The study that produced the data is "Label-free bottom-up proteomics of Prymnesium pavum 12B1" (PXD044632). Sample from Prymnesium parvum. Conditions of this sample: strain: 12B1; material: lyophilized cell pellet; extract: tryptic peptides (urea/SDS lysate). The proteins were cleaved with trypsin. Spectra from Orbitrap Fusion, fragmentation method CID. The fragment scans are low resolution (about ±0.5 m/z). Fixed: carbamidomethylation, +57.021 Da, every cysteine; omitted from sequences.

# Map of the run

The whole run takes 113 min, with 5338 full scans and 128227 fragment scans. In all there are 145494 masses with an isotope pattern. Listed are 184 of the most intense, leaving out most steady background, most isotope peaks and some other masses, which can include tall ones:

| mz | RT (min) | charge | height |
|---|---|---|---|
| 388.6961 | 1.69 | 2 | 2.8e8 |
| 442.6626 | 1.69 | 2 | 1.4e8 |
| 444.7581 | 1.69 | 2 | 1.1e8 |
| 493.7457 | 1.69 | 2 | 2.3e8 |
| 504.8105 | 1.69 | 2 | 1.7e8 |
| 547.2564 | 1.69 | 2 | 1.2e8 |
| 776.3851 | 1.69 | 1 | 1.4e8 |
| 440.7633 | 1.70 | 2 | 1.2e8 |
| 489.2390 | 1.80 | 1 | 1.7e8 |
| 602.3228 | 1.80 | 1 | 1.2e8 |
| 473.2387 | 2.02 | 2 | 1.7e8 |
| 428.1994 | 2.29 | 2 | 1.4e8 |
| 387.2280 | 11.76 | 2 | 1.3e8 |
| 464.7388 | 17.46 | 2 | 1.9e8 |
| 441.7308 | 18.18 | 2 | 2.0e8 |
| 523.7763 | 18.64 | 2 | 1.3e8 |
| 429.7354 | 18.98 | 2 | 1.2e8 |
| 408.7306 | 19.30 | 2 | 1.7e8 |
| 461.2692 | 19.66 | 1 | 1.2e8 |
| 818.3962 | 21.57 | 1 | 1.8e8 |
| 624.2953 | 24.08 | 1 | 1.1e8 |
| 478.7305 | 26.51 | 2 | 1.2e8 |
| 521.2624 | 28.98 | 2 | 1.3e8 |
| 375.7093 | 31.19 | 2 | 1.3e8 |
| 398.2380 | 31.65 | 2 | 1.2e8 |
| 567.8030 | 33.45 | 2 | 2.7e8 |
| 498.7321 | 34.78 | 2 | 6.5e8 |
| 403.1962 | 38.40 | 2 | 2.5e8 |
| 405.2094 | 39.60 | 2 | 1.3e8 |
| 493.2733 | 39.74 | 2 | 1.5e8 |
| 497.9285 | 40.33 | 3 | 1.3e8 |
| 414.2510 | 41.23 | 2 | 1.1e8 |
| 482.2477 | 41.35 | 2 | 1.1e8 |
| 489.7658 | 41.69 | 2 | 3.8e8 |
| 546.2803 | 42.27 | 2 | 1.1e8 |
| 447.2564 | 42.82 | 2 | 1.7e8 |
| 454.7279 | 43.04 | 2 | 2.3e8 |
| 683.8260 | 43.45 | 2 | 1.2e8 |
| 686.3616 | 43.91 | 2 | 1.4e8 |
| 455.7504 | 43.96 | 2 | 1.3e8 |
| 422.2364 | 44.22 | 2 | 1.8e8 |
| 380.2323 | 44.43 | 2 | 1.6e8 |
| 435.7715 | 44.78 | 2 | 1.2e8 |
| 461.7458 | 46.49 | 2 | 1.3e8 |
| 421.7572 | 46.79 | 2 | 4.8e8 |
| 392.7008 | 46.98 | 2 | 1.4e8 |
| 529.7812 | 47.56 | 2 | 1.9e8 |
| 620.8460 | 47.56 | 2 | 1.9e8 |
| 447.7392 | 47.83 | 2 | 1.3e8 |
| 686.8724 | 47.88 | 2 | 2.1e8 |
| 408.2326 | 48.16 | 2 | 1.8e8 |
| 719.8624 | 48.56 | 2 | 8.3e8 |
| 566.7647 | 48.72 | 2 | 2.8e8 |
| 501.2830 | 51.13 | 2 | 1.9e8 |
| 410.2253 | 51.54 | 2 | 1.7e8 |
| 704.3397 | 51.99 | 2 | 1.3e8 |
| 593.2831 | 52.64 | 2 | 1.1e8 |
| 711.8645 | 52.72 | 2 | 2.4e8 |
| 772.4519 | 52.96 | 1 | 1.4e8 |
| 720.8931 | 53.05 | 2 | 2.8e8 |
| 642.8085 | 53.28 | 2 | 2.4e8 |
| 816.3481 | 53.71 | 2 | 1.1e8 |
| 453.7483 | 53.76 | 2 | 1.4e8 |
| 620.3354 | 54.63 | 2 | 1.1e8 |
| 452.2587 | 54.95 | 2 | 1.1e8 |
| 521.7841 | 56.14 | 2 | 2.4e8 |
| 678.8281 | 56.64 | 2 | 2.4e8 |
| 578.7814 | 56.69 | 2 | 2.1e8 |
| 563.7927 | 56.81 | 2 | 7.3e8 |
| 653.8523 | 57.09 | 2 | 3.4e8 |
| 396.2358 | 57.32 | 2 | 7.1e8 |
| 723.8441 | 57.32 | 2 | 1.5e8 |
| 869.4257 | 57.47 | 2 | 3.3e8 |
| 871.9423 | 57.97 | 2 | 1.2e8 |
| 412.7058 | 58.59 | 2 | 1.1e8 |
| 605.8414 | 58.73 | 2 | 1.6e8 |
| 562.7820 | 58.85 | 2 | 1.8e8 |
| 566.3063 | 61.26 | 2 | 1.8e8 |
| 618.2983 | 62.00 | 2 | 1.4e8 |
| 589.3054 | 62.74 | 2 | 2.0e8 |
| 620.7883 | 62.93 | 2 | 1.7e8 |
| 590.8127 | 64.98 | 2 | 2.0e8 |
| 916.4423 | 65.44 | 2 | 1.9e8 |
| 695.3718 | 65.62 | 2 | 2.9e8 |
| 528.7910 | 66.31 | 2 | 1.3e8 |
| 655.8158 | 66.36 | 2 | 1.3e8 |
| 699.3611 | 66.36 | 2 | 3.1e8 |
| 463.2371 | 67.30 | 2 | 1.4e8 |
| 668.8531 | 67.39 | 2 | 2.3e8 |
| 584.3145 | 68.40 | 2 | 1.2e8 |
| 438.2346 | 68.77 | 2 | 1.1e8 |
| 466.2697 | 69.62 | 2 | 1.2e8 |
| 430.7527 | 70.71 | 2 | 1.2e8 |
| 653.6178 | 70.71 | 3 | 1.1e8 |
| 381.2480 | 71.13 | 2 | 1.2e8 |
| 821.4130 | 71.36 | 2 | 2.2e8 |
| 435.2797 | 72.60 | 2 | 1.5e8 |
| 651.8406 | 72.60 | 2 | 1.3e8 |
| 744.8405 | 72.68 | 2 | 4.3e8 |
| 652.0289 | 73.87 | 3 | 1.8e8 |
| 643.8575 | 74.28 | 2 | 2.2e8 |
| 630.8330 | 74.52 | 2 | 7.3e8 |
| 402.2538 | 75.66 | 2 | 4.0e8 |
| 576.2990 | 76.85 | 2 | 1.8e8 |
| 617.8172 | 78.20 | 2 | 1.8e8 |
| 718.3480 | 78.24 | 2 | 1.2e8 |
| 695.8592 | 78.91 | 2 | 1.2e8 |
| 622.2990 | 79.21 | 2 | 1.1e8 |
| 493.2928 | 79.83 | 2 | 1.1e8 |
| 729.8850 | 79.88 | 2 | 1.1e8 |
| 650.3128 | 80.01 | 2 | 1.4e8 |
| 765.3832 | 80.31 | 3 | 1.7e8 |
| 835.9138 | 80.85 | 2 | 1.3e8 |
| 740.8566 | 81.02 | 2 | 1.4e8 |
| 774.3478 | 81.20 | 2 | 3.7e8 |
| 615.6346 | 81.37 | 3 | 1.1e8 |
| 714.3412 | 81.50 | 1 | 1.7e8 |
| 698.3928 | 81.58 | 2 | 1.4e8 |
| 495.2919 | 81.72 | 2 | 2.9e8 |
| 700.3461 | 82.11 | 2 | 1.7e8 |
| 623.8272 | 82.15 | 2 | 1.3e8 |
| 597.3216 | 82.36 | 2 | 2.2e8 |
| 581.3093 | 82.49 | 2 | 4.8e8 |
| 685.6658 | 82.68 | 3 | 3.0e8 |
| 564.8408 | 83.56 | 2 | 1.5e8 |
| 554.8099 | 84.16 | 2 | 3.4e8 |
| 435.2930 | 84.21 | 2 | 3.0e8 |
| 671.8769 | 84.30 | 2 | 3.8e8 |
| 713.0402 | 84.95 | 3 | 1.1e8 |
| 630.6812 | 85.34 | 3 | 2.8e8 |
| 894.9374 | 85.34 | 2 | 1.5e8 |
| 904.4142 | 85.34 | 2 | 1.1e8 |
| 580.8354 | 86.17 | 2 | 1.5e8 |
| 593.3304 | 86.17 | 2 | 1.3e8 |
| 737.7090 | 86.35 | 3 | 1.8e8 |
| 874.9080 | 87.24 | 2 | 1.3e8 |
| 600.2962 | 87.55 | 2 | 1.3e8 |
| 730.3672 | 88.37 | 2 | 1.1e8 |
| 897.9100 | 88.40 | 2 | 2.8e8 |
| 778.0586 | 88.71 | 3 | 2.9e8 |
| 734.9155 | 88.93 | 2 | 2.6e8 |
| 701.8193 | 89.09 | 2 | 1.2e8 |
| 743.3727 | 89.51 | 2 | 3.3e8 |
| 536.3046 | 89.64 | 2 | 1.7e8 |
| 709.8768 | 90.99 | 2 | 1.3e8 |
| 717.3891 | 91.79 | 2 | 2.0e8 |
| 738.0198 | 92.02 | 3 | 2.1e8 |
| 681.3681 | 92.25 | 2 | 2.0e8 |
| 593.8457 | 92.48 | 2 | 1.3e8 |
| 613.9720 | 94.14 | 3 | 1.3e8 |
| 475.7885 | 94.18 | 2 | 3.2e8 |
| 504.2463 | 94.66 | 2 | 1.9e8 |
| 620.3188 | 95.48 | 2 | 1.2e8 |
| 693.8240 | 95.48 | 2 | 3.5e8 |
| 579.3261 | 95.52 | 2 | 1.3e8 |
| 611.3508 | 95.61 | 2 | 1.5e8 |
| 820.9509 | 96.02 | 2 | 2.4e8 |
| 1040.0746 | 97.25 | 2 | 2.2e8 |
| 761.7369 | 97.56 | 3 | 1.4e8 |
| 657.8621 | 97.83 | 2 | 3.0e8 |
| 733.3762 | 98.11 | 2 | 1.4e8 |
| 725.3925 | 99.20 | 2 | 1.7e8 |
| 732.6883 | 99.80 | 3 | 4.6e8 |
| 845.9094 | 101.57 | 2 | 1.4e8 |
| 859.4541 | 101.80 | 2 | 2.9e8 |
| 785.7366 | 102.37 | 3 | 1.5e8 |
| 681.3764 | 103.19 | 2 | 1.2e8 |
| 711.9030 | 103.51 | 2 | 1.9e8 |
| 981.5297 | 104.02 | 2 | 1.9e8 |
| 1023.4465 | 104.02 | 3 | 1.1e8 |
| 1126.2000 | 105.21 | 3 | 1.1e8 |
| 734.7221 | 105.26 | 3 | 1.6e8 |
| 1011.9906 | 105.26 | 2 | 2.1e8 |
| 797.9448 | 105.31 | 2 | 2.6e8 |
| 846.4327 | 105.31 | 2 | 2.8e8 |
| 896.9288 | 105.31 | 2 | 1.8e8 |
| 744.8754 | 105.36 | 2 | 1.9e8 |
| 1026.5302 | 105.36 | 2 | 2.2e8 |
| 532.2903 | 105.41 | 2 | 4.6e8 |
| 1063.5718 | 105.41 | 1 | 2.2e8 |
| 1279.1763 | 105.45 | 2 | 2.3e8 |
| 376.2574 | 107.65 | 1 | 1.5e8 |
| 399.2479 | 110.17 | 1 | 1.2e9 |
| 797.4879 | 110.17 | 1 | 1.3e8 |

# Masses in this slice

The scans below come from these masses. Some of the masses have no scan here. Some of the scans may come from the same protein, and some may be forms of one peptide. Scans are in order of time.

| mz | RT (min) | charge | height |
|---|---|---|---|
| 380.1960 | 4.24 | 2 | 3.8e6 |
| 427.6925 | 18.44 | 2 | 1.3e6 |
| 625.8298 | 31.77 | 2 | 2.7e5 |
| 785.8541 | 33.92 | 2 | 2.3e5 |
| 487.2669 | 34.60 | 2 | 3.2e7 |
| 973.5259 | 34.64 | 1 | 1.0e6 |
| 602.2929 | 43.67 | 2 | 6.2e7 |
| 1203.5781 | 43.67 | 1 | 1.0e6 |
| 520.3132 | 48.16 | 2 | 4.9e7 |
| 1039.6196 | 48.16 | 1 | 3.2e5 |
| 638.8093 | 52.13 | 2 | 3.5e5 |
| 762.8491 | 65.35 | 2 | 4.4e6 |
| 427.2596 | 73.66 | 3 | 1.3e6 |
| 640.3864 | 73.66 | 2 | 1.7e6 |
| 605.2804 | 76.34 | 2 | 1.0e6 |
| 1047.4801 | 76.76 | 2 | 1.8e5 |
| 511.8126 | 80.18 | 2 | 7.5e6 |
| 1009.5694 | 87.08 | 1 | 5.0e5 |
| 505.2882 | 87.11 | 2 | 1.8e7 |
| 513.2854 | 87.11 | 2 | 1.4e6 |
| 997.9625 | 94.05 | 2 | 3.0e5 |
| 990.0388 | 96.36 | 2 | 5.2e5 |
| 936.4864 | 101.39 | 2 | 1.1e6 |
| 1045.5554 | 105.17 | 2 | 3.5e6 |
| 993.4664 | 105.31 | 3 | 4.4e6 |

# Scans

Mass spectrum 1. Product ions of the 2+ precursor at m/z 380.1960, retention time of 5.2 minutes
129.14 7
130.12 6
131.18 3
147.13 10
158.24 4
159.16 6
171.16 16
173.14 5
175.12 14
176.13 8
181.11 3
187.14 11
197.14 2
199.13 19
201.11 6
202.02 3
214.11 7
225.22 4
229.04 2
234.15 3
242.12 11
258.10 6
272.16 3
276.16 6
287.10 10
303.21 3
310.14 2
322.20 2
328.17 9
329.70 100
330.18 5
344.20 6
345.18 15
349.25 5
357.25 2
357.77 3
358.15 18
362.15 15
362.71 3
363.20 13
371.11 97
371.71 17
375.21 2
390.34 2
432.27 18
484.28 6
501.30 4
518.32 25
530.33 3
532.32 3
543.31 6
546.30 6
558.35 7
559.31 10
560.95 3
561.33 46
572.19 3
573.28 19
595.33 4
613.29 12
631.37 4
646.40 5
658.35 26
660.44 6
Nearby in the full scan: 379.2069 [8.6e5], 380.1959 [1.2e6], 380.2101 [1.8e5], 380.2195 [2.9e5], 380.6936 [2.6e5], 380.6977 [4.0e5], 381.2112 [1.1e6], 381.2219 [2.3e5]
Assignments: 147.13: y1 +K, 276.16: y2 +E, 375.21: y3 +V, 432.27: y4 +G, 561.33: y5 +E, 658.35: y6 +P, 329.70: y6(2+), 199.13: b2 +TP, 328.17: b3 +E, 484.28: b5 +GV, 613.29: b6 +E, 129.14: y1-18, 358.15: y3-17, 543.31: y5-18, 181.11: b2-18, 310.14: b3-18, 595.33: b6-18, 171.16: a2, 371.11: prec-18(2+)
ID: TPEGVEK [0.95]

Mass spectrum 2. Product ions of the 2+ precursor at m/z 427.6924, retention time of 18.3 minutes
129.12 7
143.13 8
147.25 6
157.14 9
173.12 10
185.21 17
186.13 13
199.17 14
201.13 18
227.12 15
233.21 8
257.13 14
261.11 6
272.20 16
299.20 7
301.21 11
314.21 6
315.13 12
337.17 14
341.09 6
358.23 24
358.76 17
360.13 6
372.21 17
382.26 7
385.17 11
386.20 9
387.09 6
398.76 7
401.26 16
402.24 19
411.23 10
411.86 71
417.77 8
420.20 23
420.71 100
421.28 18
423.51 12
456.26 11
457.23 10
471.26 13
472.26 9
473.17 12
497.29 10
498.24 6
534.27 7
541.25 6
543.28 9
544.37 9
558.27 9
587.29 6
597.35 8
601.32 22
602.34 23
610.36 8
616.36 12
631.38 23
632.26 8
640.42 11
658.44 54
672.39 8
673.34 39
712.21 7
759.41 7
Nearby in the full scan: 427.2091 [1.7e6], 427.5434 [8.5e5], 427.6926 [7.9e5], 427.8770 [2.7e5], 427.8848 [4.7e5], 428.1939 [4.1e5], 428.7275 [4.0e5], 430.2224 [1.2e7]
Assignments: no assignments
ID: no peptide assigned

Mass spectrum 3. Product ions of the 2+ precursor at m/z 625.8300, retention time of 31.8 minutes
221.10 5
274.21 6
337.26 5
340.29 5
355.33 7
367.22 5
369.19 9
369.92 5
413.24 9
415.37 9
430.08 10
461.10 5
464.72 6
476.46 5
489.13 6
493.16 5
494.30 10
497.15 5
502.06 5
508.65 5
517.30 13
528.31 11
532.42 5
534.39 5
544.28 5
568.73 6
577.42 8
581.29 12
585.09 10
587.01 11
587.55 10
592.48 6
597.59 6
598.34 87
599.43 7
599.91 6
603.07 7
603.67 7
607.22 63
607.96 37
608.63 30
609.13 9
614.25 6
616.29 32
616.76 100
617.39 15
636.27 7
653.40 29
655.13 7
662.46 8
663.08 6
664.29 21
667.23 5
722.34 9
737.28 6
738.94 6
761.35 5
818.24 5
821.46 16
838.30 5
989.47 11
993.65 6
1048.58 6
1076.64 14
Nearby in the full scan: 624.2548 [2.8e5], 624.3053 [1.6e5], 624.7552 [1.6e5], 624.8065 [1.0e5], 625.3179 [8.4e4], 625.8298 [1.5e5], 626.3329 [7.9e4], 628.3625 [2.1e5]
Assignments: 430.08: y4, 598.34: y6 +PA, 497.15: b5, 653.40: b6 +R, 821.46: b8 +PA, 989.47: b10 +PA, 1076.64: b11 +S, 413.24: y4-17, 581.29: y6-17, 636.27: b6-17, 355.33: a4, 722.34: a7, 1048.58: a11, 616.76: prec-18(2+), 599.43: y6 iso1
ID: [-17.0265]-QASLNRPAPASR [0.80]

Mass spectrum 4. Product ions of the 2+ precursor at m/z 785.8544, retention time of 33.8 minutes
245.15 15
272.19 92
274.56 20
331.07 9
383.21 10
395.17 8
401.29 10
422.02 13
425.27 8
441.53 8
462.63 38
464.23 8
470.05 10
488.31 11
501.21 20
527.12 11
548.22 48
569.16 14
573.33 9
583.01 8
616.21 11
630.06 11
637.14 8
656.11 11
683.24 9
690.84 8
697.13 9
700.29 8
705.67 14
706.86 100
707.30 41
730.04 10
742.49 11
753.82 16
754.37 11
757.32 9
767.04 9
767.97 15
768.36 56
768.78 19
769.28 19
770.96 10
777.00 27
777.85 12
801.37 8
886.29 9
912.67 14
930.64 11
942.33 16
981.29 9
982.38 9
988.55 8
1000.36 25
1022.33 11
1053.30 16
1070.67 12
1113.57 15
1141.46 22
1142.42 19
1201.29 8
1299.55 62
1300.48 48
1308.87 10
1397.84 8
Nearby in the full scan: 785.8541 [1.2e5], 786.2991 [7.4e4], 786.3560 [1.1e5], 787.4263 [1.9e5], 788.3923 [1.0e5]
Assignments: 272.19: y2 +PR, 501.21: y5 +GGD, 757.32: y8 +QGA, 886.29: y9 +E, 1000.36: y10 +N, 1113.57: y11 +L, 706.86: y14(2+) +PSD, 942.33: b9, 1299.55: b14, 548.22: y11-18(2+), 982.38: b10-17 or y10-18, 777.00: prec-18(2+), 1300.48: b14 iso1
ID: ASPSDLNEQGAGGDPR [0.99]

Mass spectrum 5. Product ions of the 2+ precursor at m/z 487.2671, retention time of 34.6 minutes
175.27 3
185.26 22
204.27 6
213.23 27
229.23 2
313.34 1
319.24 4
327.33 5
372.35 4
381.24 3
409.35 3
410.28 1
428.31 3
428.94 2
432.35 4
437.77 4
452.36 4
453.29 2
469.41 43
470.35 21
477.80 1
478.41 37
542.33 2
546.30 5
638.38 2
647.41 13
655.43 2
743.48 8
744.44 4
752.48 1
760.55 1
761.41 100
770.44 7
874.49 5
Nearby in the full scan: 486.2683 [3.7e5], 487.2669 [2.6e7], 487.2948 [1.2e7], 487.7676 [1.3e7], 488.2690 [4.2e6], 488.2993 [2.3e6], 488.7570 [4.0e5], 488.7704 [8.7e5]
Assignments: 204.27: y2 +GK, 319.24: y3 +D, 432.35: y4 +L, 546.30: y5 +N, 647.41: y6 +T, 761.41: y7 +N, 381.24: y7(2+), 874.49: y8 +L, 437.77: y8(2+), 213.23: b2 +VL, 327.33: b3 +N, 428.31: b4 +T, 542.33: b5 +N, 655.43: b6 +L, 770.44: b7 +D, 743.48: y7-18, 372.35: y7-18(2+), 428.94: y8-18(2+), 638.38: b6-17, 752.48: b7-18, 185.26: a2, 478.41: prec-18(2+)
ID: VLNTNLDGK [0.99]

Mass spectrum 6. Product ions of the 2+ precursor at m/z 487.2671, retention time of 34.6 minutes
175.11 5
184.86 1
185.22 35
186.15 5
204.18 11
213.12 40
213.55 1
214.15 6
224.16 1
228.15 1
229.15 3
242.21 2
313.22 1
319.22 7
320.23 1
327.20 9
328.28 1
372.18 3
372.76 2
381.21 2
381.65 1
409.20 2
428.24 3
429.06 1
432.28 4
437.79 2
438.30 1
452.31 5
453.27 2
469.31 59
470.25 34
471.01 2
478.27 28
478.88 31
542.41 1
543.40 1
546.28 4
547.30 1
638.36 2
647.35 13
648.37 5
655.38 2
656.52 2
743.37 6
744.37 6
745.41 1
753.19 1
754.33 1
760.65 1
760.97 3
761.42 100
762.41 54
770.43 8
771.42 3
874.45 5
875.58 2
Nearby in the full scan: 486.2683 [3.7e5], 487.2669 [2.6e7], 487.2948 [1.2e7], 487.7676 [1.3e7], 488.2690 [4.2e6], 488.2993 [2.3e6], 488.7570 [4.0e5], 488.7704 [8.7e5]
Same precursor as scan 5 and at about the same time. Recurring here: scan 5's y2, y3, y4, y5, y6, y7, y8 and y8(2+).
Assignments: 204.18: y2 +GK, 319.22: y3 +D, 432.28: y4 +L, 546.28: y5 +N, 647.35: y6 +T, 761.42: y7 +N, 874.45: y8 +L, 437.79: y8(2+), 213.12: b2 +VL, 327.20: b3 +N, 428.24: b4 +T, 655.38: b6 +NL, 770.43: b7 +D, 743.37: y7-18, 638.36: b6-17, 185.22: a2, 478.27: prec-18(2+), 547.30: y5 iso1, 648.37: y6 iso1, 762.41: y7 iso1, 771.42: b7 iso1, 875.58: y8 iso1
ID: VLNTNLDGK [0.99]

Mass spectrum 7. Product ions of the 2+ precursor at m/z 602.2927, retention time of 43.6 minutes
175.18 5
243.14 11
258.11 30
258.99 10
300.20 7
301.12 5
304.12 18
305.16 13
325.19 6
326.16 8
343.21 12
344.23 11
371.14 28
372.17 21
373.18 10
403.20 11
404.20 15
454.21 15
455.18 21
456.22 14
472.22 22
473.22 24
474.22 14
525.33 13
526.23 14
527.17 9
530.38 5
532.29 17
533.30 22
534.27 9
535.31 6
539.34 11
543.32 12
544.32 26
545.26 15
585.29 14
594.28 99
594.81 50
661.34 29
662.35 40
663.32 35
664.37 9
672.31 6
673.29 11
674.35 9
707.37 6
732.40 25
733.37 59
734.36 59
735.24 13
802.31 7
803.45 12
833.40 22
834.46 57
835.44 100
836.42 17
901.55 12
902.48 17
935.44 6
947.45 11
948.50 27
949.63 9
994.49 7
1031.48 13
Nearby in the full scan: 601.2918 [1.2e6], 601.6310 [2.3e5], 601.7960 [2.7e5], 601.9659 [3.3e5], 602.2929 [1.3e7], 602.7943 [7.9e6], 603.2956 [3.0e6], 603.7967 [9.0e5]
Assignments: 175.18: y1 +R, 304.12: y2 +E, 403.20: y3 +V, 532.29: y4 +E, 661.34: y5 +E, 732.40: y6 +A, 833.40: y7 +T, 258.11: b3 +AGE, 371.14: b4 +L, 472.22: b5 +T, 543.32: b6 +A, 672.31: b7 +E, 454.21: b5-18, 525.33: b6-18, 343.21: a4, 594.28: prec-17(2+)
ID: AGELTAEEVER [0.99]

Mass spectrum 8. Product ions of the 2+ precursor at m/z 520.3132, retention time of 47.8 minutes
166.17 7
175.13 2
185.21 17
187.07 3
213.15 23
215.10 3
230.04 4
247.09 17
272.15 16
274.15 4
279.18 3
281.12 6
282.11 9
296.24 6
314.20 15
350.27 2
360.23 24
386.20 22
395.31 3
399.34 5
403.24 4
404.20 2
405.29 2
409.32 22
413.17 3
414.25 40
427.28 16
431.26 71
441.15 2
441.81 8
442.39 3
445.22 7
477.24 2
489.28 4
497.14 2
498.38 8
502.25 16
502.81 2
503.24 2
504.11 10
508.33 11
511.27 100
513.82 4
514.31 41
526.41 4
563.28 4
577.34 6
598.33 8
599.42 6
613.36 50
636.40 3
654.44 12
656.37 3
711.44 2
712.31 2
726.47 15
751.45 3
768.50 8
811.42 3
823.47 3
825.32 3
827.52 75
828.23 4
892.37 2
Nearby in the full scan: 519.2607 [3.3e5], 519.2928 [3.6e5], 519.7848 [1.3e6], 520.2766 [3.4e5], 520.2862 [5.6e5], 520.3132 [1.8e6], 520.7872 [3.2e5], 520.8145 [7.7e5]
Assignments: 175.13: y1 +R, 272.15: y2 +P, 386.20: y3 +N, 514.31: y4 +Q, 613.36: y5 +V, 726.47: y6 +I, 827.52: y7 +T, 414.25: y7(2+), 213.15: b2 +LV, 314.20: b3 +T, 427.28: b4 +I, 526.41: b5 +V, 654.44: b6 +Q, 768.50: b7 +N, 296.24: b3-18, 409.32: b4-18, 508.33: b5-18, 636.40: b6-18, 751.45: b7-17, 185.21: a2, 399.34: a4, 498.38: a5, 511.27: prec-18(2+)
ID: LVTIVQNPR [0.99]

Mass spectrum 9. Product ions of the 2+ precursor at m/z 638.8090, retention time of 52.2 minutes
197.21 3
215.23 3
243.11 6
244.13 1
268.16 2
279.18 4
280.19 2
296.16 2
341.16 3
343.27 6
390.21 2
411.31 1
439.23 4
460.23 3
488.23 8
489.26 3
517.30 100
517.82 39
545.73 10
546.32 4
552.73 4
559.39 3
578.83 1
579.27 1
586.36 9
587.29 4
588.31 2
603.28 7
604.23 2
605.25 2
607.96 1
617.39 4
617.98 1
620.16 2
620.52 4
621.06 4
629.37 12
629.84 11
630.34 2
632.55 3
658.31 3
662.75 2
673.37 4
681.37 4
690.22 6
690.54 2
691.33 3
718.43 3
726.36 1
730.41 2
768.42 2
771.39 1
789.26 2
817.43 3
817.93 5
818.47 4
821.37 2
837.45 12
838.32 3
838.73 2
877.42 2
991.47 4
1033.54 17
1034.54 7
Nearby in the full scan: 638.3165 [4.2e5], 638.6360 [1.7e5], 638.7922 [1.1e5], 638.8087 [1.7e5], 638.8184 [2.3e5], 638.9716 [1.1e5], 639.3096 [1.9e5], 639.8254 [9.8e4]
Assignments: 488.23: y4, 559.39: y5 +A, 821.37: y7 +M[+15.9949]D, 991.47: y9 +GL, 343.27: b4, 603.28: b6 +LM[+15.9949], 718.43: b7 +D, 268.16: b3-18, 586.36: b6-17, 629.37: prec-18(2+), 489.26: y4 iso1, 587.29: b6-17 iso1, 604.23: b6 iso1
ID: ATIGLM[+15.9949]DAPSER [0.90]

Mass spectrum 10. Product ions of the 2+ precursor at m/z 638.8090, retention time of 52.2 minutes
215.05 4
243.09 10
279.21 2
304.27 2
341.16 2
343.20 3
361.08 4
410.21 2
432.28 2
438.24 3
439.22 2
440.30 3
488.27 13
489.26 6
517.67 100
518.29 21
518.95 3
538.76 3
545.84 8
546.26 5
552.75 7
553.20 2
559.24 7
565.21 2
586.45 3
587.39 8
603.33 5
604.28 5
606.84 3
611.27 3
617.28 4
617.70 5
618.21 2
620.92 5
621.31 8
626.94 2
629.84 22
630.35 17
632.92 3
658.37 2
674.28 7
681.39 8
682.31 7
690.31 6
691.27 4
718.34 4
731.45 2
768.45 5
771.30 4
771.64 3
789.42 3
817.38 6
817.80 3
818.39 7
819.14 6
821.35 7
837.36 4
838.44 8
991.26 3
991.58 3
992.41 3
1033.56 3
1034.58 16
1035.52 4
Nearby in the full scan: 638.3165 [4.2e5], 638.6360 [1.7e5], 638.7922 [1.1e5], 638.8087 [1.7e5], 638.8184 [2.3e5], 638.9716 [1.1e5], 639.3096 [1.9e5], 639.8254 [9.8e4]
Same precursor as scan 9 and at about the same time. The peaks in common include that scan's b4, b6, b7, y4, y5 and y7.
Assignments: 304.27: y2 +ER, 488.27: y4 +PS, 559.24: y5 +A, 674.28: y6 +D, 821.35: y7 +M[+15.9949], 343.20: b4, 603.33: b6 +LM[+15.9949], 718.34: b7 +D, 789.42: b8 +A, 438.24: b5-18, 771.30: b8-18, 690.31: a7, 629.84: prec-18(2+)
ID: ATIGLM[+15.9949]DAPSER [0.99]

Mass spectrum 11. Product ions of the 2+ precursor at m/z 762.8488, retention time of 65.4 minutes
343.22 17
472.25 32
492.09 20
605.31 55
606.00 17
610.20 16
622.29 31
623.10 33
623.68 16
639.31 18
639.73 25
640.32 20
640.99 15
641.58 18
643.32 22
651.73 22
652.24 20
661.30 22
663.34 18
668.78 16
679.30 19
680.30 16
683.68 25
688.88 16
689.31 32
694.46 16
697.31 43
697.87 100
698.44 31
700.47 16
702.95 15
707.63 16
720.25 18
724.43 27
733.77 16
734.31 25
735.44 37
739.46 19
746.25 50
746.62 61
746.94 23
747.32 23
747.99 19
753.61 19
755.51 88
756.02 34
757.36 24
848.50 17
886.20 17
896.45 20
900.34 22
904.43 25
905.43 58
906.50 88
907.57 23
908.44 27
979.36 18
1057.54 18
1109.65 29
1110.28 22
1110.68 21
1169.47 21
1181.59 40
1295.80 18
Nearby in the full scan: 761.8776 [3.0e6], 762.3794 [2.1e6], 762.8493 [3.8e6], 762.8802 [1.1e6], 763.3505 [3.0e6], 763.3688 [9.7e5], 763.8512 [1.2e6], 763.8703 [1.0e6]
Assignments: no assignments
ID: none found

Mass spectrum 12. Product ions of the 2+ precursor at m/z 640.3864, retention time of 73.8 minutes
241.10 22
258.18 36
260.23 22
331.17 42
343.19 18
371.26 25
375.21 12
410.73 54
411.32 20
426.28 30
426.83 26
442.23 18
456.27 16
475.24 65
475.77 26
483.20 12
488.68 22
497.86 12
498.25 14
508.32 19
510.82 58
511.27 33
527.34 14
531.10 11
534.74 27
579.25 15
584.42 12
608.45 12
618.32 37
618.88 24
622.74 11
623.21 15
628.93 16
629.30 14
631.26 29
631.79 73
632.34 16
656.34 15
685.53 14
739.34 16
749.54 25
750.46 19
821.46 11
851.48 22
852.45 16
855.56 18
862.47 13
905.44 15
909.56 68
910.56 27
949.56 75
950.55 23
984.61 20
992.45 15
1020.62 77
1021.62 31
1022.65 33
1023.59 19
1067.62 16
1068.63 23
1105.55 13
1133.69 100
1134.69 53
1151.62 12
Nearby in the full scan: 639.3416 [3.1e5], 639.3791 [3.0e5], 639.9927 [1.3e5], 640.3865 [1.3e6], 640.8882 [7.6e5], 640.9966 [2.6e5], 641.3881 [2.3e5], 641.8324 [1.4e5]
Assignments: 260.23: y2 +LK, 331.17: y3 +A, 909.56: y9, 1022.65: y10 +I, 258.18: b2 +TR, 371.26: b3 +I, 749.54: b7, 410.73: b8(2+) +A, 949.56: b9 +E, 475.24: b9(2+), 1020.62: b10 +A, 510.82: b10(2+), 1133.69: b11 +L, 241.10: b2-17, 343.19: a3, 608.45: a6, 631.79: prec-18(2+), 910.56: y9 iso1, 950.55: b9 iso1, 1021.62: b10 iso1, 1023.59: y10 iso1, 1134.69: b11 iso1
ID: TRIPPALAEALK [0.99]

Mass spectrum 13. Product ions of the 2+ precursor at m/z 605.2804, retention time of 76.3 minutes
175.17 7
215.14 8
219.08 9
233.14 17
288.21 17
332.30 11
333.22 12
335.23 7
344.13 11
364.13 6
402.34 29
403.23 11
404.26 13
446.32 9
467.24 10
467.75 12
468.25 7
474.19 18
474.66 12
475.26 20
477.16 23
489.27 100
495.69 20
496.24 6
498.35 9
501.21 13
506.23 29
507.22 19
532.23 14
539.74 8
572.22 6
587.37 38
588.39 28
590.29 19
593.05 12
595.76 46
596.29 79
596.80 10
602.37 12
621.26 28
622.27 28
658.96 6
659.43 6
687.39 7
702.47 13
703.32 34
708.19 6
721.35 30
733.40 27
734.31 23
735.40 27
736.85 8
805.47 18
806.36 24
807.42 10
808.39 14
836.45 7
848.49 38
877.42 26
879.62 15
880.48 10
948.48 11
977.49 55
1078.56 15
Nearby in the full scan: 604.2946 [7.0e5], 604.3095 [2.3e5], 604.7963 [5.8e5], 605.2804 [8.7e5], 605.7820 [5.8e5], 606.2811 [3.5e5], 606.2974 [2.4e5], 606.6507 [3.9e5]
Assignments: 175.17: y1 +R, 288.21: y2 +L, 402.34: y3 +N, 489.27: y4 +S, 602.37: y5 +L, 733.40: y6 +M, 848.49: y7 +D, 977.49: y8 +E, 1078.56: y9 +T, 539.74: y9(2+), 233.14: b2 +MT, 477.16: b4 +ED, 721.35: b6 +ML, 808.39: b7 +S, 215.14: b2-18, 344.13: b3-18, 590.29: b5-18, 703.32: b6-18, 596.29: prec-18(2+), 403.23: y3 iso1
ID: MTEDMLSNLR [0.99]

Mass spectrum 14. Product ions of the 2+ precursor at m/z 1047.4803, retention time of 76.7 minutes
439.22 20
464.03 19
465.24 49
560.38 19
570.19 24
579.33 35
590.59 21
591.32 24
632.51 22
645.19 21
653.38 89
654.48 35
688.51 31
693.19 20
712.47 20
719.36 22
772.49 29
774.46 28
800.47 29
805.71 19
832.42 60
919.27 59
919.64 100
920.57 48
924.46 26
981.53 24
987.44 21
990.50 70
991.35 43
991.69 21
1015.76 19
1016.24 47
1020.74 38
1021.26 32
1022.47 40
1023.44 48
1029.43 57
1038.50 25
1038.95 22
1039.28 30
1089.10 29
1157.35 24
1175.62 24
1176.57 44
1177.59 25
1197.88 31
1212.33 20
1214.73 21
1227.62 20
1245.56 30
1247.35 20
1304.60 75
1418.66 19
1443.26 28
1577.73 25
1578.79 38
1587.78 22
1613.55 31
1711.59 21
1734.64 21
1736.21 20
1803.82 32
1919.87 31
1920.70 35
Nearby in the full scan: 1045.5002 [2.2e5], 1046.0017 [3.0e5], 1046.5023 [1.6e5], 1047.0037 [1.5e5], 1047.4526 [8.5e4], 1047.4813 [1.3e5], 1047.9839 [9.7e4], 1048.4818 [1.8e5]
Assignments: 560.38: y5, 688.51: y6 +Q, 832.42: y8 +GS, 919.64: y9 +S, 990.50: y10 +A, 1176.57: y12 +DA, 1304.60: y13 +Q, 1577.73: y15 +SW, 1175.62: b11, 1919.87: b19, 772.49: b7-18, 1245.56: b12-17, 1587.78: b16-18, 1038.50: prec-18(2+), 920.57: y9 iso1, 991.35: y10 iso1, 1177.59: y12 iso1, 1920.70: b19 iso1
ID: SAMLNSWQDAASGSQAQSVR [0.90]

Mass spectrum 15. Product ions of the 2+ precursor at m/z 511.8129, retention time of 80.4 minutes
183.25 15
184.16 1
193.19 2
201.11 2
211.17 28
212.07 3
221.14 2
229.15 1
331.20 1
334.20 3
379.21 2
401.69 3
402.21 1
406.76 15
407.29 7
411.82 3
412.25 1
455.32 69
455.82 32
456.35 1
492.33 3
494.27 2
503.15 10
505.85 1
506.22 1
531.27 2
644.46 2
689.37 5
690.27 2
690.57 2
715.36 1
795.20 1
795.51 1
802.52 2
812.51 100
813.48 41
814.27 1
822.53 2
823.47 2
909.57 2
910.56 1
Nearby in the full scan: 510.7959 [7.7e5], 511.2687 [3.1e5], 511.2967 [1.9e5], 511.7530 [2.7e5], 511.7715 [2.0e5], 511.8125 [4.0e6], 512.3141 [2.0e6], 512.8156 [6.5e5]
Assignments: 531.27: y5, 812.51: y8 +PAL, 406.76: y8(2+), 455.32: y9(2+) +P, 211.17: b2 +IP, 492.33: b5 +PAL, 183.25: a2, 503.15: prec-18(2+), 813.48: y8 iso1
ID: IPPALAEALK [0.99]

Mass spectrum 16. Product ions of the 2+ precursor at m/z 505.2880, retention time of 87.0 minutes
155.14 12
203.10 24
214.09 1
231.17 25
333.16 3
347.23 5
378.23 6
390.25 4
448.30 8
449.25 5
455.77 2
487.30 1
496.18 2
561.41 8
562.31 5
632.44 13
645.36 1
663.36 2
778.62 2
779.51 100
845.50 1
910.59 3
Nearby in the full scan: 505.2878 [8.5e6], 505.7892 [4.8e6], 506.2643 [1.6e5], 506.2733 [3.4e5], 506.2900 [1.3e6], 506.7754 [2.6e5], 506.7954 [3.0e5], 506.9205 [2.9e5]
Assignments: 347.23: y3 +SIK, 448.30: y4 +T, 561.41: y5 +L, 632.44: y6 +A, 779.51: y7 +F, 390.25: y7(2+), 910.59: y8 +M, 231.17: b2 +VM, 378.23: b3 +F, 449.25: b4 +A, 562.31: b5 +L, 663.36: b6 +T, 645.36: b6-18, 845.50: b8-18, 203.10: a2, 496.18: prec-18(2+)
ID: VMFALTSIK [0.99]

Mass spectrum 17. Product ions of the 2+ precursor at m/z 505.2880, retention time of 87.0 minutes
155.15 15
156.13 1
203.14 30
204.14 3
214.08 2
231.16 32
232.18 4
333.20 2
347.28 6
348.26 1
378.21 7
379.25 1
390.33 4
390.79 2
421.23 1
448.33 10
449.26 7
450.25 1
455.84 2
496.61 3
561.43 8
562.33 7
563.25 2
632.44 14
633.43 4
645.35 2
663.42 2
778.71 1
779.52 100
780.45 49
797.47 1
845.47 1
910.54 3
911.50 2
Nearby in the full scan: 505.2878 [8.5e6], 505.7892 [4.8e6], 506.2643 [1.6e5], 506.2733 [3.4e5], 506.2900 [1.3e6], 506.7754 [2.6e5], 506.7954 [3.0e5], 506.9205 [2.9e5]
Same precursor as scan 16 and at about the same time. The peaks in common include that scan's b6, y3, y4, y5, y6, y7, y7(2+) and y8.
Assignments: 347.28: y3 +SIK, 448.33: y4 +T, 561.43: y5 +L, 632.44: y6 +A, 779.52: y7 +F, 390.33: y7(2+), 910.54: y8 +M, 231.16: b2 +VM, 378.21: b3 +F, 449.26: b4 +A, 562.33: b5 +L, 663.42: b6 +T, 645.35: b6-18, 845.47: b8-18, 203.14: a2, 379.25: b3 iso1, 450.25: b4 iso1, 563.25: b5 iso1, 633.43: y6 iso1, 780.45: y7 iso1, 911.50: y8 iso1
ID: VMFALTSIK [0.99]

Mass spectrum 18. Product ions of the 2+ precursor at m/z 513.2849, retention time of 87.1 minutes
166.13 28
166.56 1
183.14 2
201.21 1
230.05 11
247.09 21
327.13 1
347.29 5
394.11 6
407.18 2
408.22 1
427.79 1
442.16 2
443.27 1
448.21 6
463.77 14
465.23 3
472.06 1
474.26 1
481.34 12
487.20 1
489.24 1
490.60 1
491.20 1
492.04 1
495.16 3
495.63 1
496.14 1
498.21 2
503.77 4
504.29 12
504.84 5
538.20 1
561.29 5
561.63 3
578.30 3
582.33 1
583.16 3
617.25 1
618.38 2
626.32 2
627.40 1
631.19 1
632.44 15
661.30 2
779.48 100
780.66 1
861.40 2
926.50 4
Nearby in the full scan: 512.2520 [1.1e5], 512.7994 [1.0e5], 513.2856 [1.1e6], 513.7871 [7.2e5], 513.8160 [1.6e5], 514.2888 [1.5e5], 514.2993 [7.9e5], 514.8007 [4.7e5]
Relative to scan 16, this peptide measures about 15.99 Da heavier. The peaks in common include that scan's y3, y6 and y7. Moved by the same mass: scan 16's b2 to 247.09, b3 to 394.11, b4 to 465.23, b5 to 578.30, y8 to 926.50.
Assignments: 347.29: y3 +SIK, 632.44: y6 +ALT, 779.48: y7 +F, 926.50: y8 +M[+15.9949], 463.77: y8(2+), 247.09: b2 +VM[+15.9949], 394.11: b3 +F, 465.23: b4 +A, 578.30: b5 +L, 230.05: b2-17, 504.29: prec-18(2+), 780.66: y7 iso1
ID: VM[+15.9949]FALTSIK [0.99]

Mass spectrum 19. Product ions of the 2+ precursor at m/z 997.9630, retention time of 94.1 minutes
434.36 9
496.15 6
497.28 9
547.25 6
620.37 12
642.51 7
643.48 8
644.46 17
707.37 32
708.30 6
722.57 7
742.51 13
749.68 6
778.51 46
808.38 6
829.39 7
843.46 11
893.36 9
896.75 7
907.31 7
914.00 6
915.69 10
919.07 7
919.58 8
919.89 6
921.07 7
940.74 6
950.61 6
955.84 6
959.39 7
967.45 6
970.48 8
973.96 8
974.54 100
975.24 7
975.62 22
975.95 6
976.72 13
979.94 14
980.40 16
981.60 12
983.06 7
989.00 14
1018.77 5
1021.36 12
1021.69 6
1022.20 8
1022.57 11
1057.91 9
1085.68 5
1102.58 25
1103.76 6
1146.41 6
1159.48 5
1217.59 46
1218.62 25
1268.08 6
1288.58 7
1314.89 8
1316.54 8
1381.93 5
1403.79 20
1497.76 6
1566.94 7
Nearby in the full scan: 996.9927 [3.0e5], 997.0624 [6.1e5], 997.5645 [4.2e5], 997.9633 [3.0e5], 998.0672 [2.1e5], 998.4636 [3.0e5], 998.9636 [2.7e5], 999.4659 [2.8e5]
Assignments: 434.36: y3 +MQR, 620.37: y5 +SV, 707.37: y6 +S, 778.51: y7 +A, 974.54: y9 +PV, 1102.58: y10 +Q, 1217.59: y11 +D, 1403.79: y12 +W, 893.36: b7, 1021.36: b8 +Q, 1288.58: b11 +PVA, 989.00: prec-18(2+), 708.30: y6 iso1, 1103.76: y10 iso1, 1218.62: y11 iso1
ID: LDAEYWDQPVASSVMQR [0.99]

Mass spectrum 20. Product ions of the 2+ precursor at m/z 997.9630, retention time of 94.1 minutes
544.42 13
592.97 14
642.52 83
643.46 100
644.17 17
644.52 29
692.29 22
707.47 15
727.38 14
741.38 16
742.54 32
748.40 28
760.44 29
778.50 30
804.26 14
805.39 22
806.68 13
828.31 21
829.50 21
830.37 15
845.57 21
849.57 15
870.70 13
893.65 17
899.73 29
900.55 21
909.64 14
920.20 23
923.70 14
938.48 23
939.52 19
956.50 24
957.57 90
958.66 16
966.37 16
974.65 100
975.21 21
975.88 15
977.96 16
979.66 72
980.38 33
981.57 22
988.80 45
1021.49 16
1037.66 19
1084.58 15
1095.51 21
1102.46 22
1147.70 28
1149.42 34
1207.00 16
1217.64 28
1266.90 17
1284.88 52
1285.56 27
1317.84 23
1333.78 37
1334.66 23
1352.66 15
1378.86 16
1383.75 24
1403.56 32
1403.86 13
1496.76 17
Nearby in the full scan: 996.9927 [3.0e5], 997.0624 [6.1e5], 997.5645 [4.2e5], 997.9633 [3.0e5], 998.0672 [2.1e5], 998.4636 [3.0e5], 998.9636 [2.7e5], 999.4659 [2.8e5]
The same precursor as scan 19 and at about the same time. Recurring here: that scan's b8, y6, y7, y9 and y12.
Assignments: 707.47: y6, 778.50: y7 +A, 974.65: y9 +PV, 1403.86: y12 +WDQ, 1021.49: b8, 957.57: y9-17, 760.44: b6-18 or y7-18, 1217.64: y11 or b10, 988.80: prec-18(2+), 958.66: y9-17 iso1
ID: LDAEYWDQPVASSVMQR [0.90]

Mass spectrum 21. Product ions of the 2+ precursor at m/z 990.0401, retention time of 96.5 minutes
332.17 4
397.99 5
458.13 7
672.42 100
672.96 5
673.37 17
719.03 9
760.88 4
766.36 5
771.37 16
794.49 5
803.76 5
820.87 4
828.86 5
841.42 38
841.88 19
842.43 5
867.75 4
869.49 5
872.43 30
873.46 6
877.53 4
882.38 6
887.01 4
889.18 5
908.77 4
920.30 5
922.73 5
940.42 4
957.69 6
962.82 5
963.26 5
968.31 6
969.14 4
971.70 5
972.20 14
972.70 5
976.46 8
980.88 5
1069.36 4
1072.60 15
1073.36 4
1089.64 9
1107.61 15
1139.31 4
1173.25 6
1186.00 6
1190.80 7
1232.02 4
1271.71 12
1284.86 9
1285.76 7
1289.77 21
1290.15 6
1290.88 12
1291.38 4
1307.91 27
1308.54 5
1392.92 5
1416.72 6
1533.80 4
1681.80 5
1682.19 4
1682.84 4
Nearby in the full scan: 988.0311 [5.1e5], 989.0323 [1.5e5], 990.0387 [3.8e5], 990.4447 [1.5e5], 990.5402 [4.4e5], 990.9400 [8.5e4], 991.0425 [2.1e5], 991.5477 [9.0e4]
Assignments: 332.17: y4, 672.42: y7 +PEN, 771.37: y8 +V, 872.43: y9 +T, 1072.60: y11 +SI, 1284.86: y13 +VI, 1681.80: y17, 841.42: y17(2+), 794.49: b8, 1107.61: b11 +ISI, 1307.91: b13 +TV, 1533.80: b15 +PE, 976.46: b10-18, 1089.64: b11-18, 1190.80: b12-18, 1289.77: b13-18, 766.36: a8, 873.46: y9 iso1, 1285.76: y13 iso1
ID: ALLPNGEVISITVPENGAGK [0.90]

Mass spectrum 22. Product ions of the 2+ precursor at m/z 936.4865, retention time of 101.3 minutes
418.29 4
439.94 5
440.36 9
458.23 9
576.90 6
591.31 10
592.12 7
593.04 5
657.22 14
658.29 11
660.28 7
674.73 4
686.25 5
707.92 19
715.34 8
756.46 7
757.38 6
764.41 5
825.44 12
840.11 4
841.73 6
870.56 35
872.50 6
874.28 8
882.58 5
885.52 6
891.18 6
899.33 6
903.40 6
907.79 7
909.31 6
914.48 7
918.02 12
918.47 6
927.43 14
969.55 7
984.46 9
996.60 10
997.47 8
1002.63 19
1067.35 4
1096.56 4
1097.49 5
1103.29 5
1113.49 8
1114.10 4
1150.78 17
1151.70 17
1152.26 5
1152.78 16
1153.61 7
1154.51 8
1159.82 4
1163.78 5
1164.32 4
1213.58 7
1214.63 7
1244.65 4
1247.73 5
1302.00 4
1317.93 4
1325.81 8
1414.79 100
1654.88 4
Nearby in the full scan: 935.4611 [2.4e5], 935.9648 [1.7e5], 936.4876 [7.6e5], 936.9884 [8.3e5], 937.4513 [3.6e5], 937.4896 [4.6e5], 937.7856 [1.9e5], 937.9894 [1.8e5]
Assignments: 418.29: y4, 660.28: y6 +LE, 870.56: y8 +PL, 969.55: y9 +V, 1414.79: y13, 707.92: y13(2+), 458.23: b5, 903.40: b9, 1002.63: b10 +V, 1325.81: b13 +PLL, 756.46: y7-17, 440.36: b5-18, 885.52: b9-18, 984.46: b10-18, 927.43: prec-18(2+)
ID: ADGTLPYGQVPLLEVDGK [0.99]

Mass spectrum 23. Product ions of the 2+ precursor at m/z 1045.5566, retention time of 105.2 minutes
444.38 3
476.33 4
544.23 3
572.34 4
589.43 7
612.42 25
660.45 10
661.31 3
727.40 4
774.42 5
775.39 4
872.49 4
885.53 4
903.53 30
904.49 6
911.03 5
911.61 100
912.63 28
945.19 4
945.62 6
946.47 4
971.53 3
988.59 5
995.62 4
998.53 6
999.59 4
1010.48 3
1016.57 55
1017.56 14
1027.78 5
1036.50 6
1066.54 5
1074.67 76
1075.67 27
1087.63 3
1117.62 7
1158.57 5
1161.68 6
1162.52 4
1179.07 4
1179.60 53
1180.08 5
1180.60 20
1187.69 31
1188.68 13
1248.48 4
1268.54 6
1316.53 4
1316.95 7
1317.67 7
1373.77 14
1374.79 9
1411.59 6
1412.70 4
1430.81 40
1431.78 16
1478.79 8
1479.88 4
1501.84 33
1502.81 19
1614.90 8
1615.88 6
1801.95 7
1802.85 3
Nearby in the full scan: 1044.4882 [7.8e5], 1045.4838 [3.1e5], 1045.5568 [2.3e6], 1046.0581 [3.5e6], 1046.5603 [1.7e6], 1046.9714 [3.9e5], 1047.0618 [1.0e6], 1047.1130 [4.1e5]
Assignments: 612.42: y6, 727.40: y7 +D, 911.61: y9 +PS, 1074.67: y10 +Y, 1187.69: y11 +I, 1373.77: y13 +GE, 1430.81: y14 +G, 1501.84: y15 +A, 1614.90: y16 +I, 476.33: b4, 589.43: b5 +I, 660.45: b6 +A, 774.42: b8 +GG, 903.53: b9 +E, 1016.57: b10 +I, 1179.60: b11 +Y, 1478.79: b14 +PSD, 1801.95: b17 +PLL, 572.34: b5-17, 885.53: b9-18, 998.53: b10-18, 1161.68: b11-18, 988.59: a10, 661.31: b6 iso1, 904.49: b9 iso1, 912.63: y9 iso1, 1017.56: b10 iso1, 1075.67: y10 iso1, 1162.52: b11-18 iso1, 1188.68: y11 iso1, 1374.79: y13 iso1, 1431.78: y14 iso1, 1479.88: b14 iso1, 1502.81: y15 iso1, 1615.88: y16 iso1, 1802.85: b17 iso1
ID: YLAQIAGGEIYPSDPLLAAK [0.99]

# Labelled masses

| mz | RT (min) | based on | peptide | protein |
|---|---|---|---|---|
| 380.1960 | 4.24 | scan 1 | TPEGVEK | Adenosylhomocysteinase (A0AB34J6W0) |
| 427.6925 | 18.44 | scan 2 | unlabelled | - |
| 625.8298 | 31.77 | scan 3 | [-17.0265]-QASLNRPAPASR (uncertain) | FACT complex subunit (A0AB34IQF7), if the peptide is right |
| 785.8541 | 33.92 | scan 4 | ASPSDLNEQGAGGDPR | KATNIP domain-containing protein (A0AB34K636) |
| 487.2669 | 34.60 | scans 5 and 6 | VLNTNLDGK | 40S ribosomal protein S18 (A0AB34JVX1) |
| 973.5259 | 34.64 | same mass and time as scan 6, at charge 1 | VLNTNLDGK | 40S ribosomal protein S18 (A0AB34JVX1) |
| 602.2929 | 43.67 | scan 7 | AGELTAEEVER | 40S ribosomal protein S18 (A0AB34JVX1) |
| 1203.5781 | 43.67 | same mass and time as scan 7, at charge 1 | AGELTAEEVER | 40S ribosomal protein S18 (A0AB34JVX1) |
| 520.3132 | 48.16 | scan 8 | LVTIVQNPR | 40S ribosomal protein S18 (A0AB34JVX1) |
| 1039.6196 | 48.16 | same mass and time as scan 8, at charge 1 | LVTIVQNPR | 40S ribosomal protein S18 (A0AB34JVX1) |
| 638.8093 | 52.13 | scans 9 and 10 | ATIGLM[+15.9949]DAPSER | L-threonine 3-dehydrogenase, mitochondrial (A0AB34IFW9) |
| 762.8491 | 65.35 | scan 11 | unlabelled | - |
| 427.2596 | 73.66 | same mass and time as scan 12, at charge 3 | TRIPPALAEALK | Adenosylhomocysteinase (A0AB34J6W0) |
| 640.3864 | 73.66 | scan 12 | TRIPPALAEALK | Adenosylhomocysteinase (A0AB34J6W0) |
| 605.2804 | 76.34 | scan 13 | MTEDMLSNLR | L-threonine 3-dehydrogenase, mitochondrial (A0AB34IFW9) |
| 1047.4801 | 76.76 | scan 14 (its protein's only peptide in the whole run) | SAMLNSWQDAASGSQAQSVR | EF-hand domain-containing protein (A0AB34J189) (rests on one peptide) |
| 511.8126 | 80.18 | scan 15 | IPPALAEALK | Adenosylhomocysteinase (A0AB34J6W0) |
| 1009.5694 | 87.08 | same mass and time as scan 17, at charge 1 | VMFALTSIK | 40S ribosomal protein S18 (A0AB34JVX1) |
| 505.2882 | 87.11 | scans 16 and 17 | VMFALTSIK | 40S ribosomal protein S18 (A0AB34JVX1) |
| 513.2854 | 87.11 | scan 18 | VM[+15.9949]FALTSIK | 40S ribosomal protein S18 (A0AB34JVX1) |
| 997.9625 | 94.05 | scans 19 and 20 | LDAEYWDQPVASSVMQR | FACT complex subunit (A0AB34IQF7) |
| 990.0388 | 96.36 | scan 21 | ALLPNGEVISITVPENGAGK | FACT complex subunit (A0AB34IQF7) |
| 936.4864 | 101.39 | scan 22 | ADGTLPYGQVPLLEVDGK | Glutathione transferase (A0AB34IUG0) |
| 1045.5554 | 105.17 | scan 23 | YLAQIAGGEIYPSDPLLAAK | Glutathione transferase (A0AB34IUG0) |
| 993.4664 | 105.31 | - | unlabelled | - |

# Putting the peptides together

- Scans 1, 12 and 15: 3 peptides of Adenosylhomocysteinase (AB1Y20_002064, A0AB34J6W0). These scans cover residues 72-78 and 306-317 of its 882 residues.
- Scans 5, 6, 7, 8, 16, 17 and 18: 4 peptides of 40S ribosomal protein S18 (AB1Y20_019930, A0AB34JVX1). These scans cover residues 16-24, 27-35 and 57-76 of its 154 residues.
- Scans 9, 10 and 13: 2 peptides of L-threonine 3-dehydrogenase, mitochondrial (AB1Y20_014055, A0AB34IFW9). These scans cover residues 234-245 and 314-323 of its 358 residues.
- Scans 19, 20 and 21: 2 peptides of FACT complex subunit (AB1Y20_010838, A0AB34IQF7). These scans cover residues 215-231 and 663-682 of its 694 residues. Scan 3 may belong here too.
- Scans 22 and 23: 2 peptides of Glutathione transferase (AB1Y20_008633, A0AB34IUG0). These scans cover residues 57-74 and 86-105 of its 233 residues.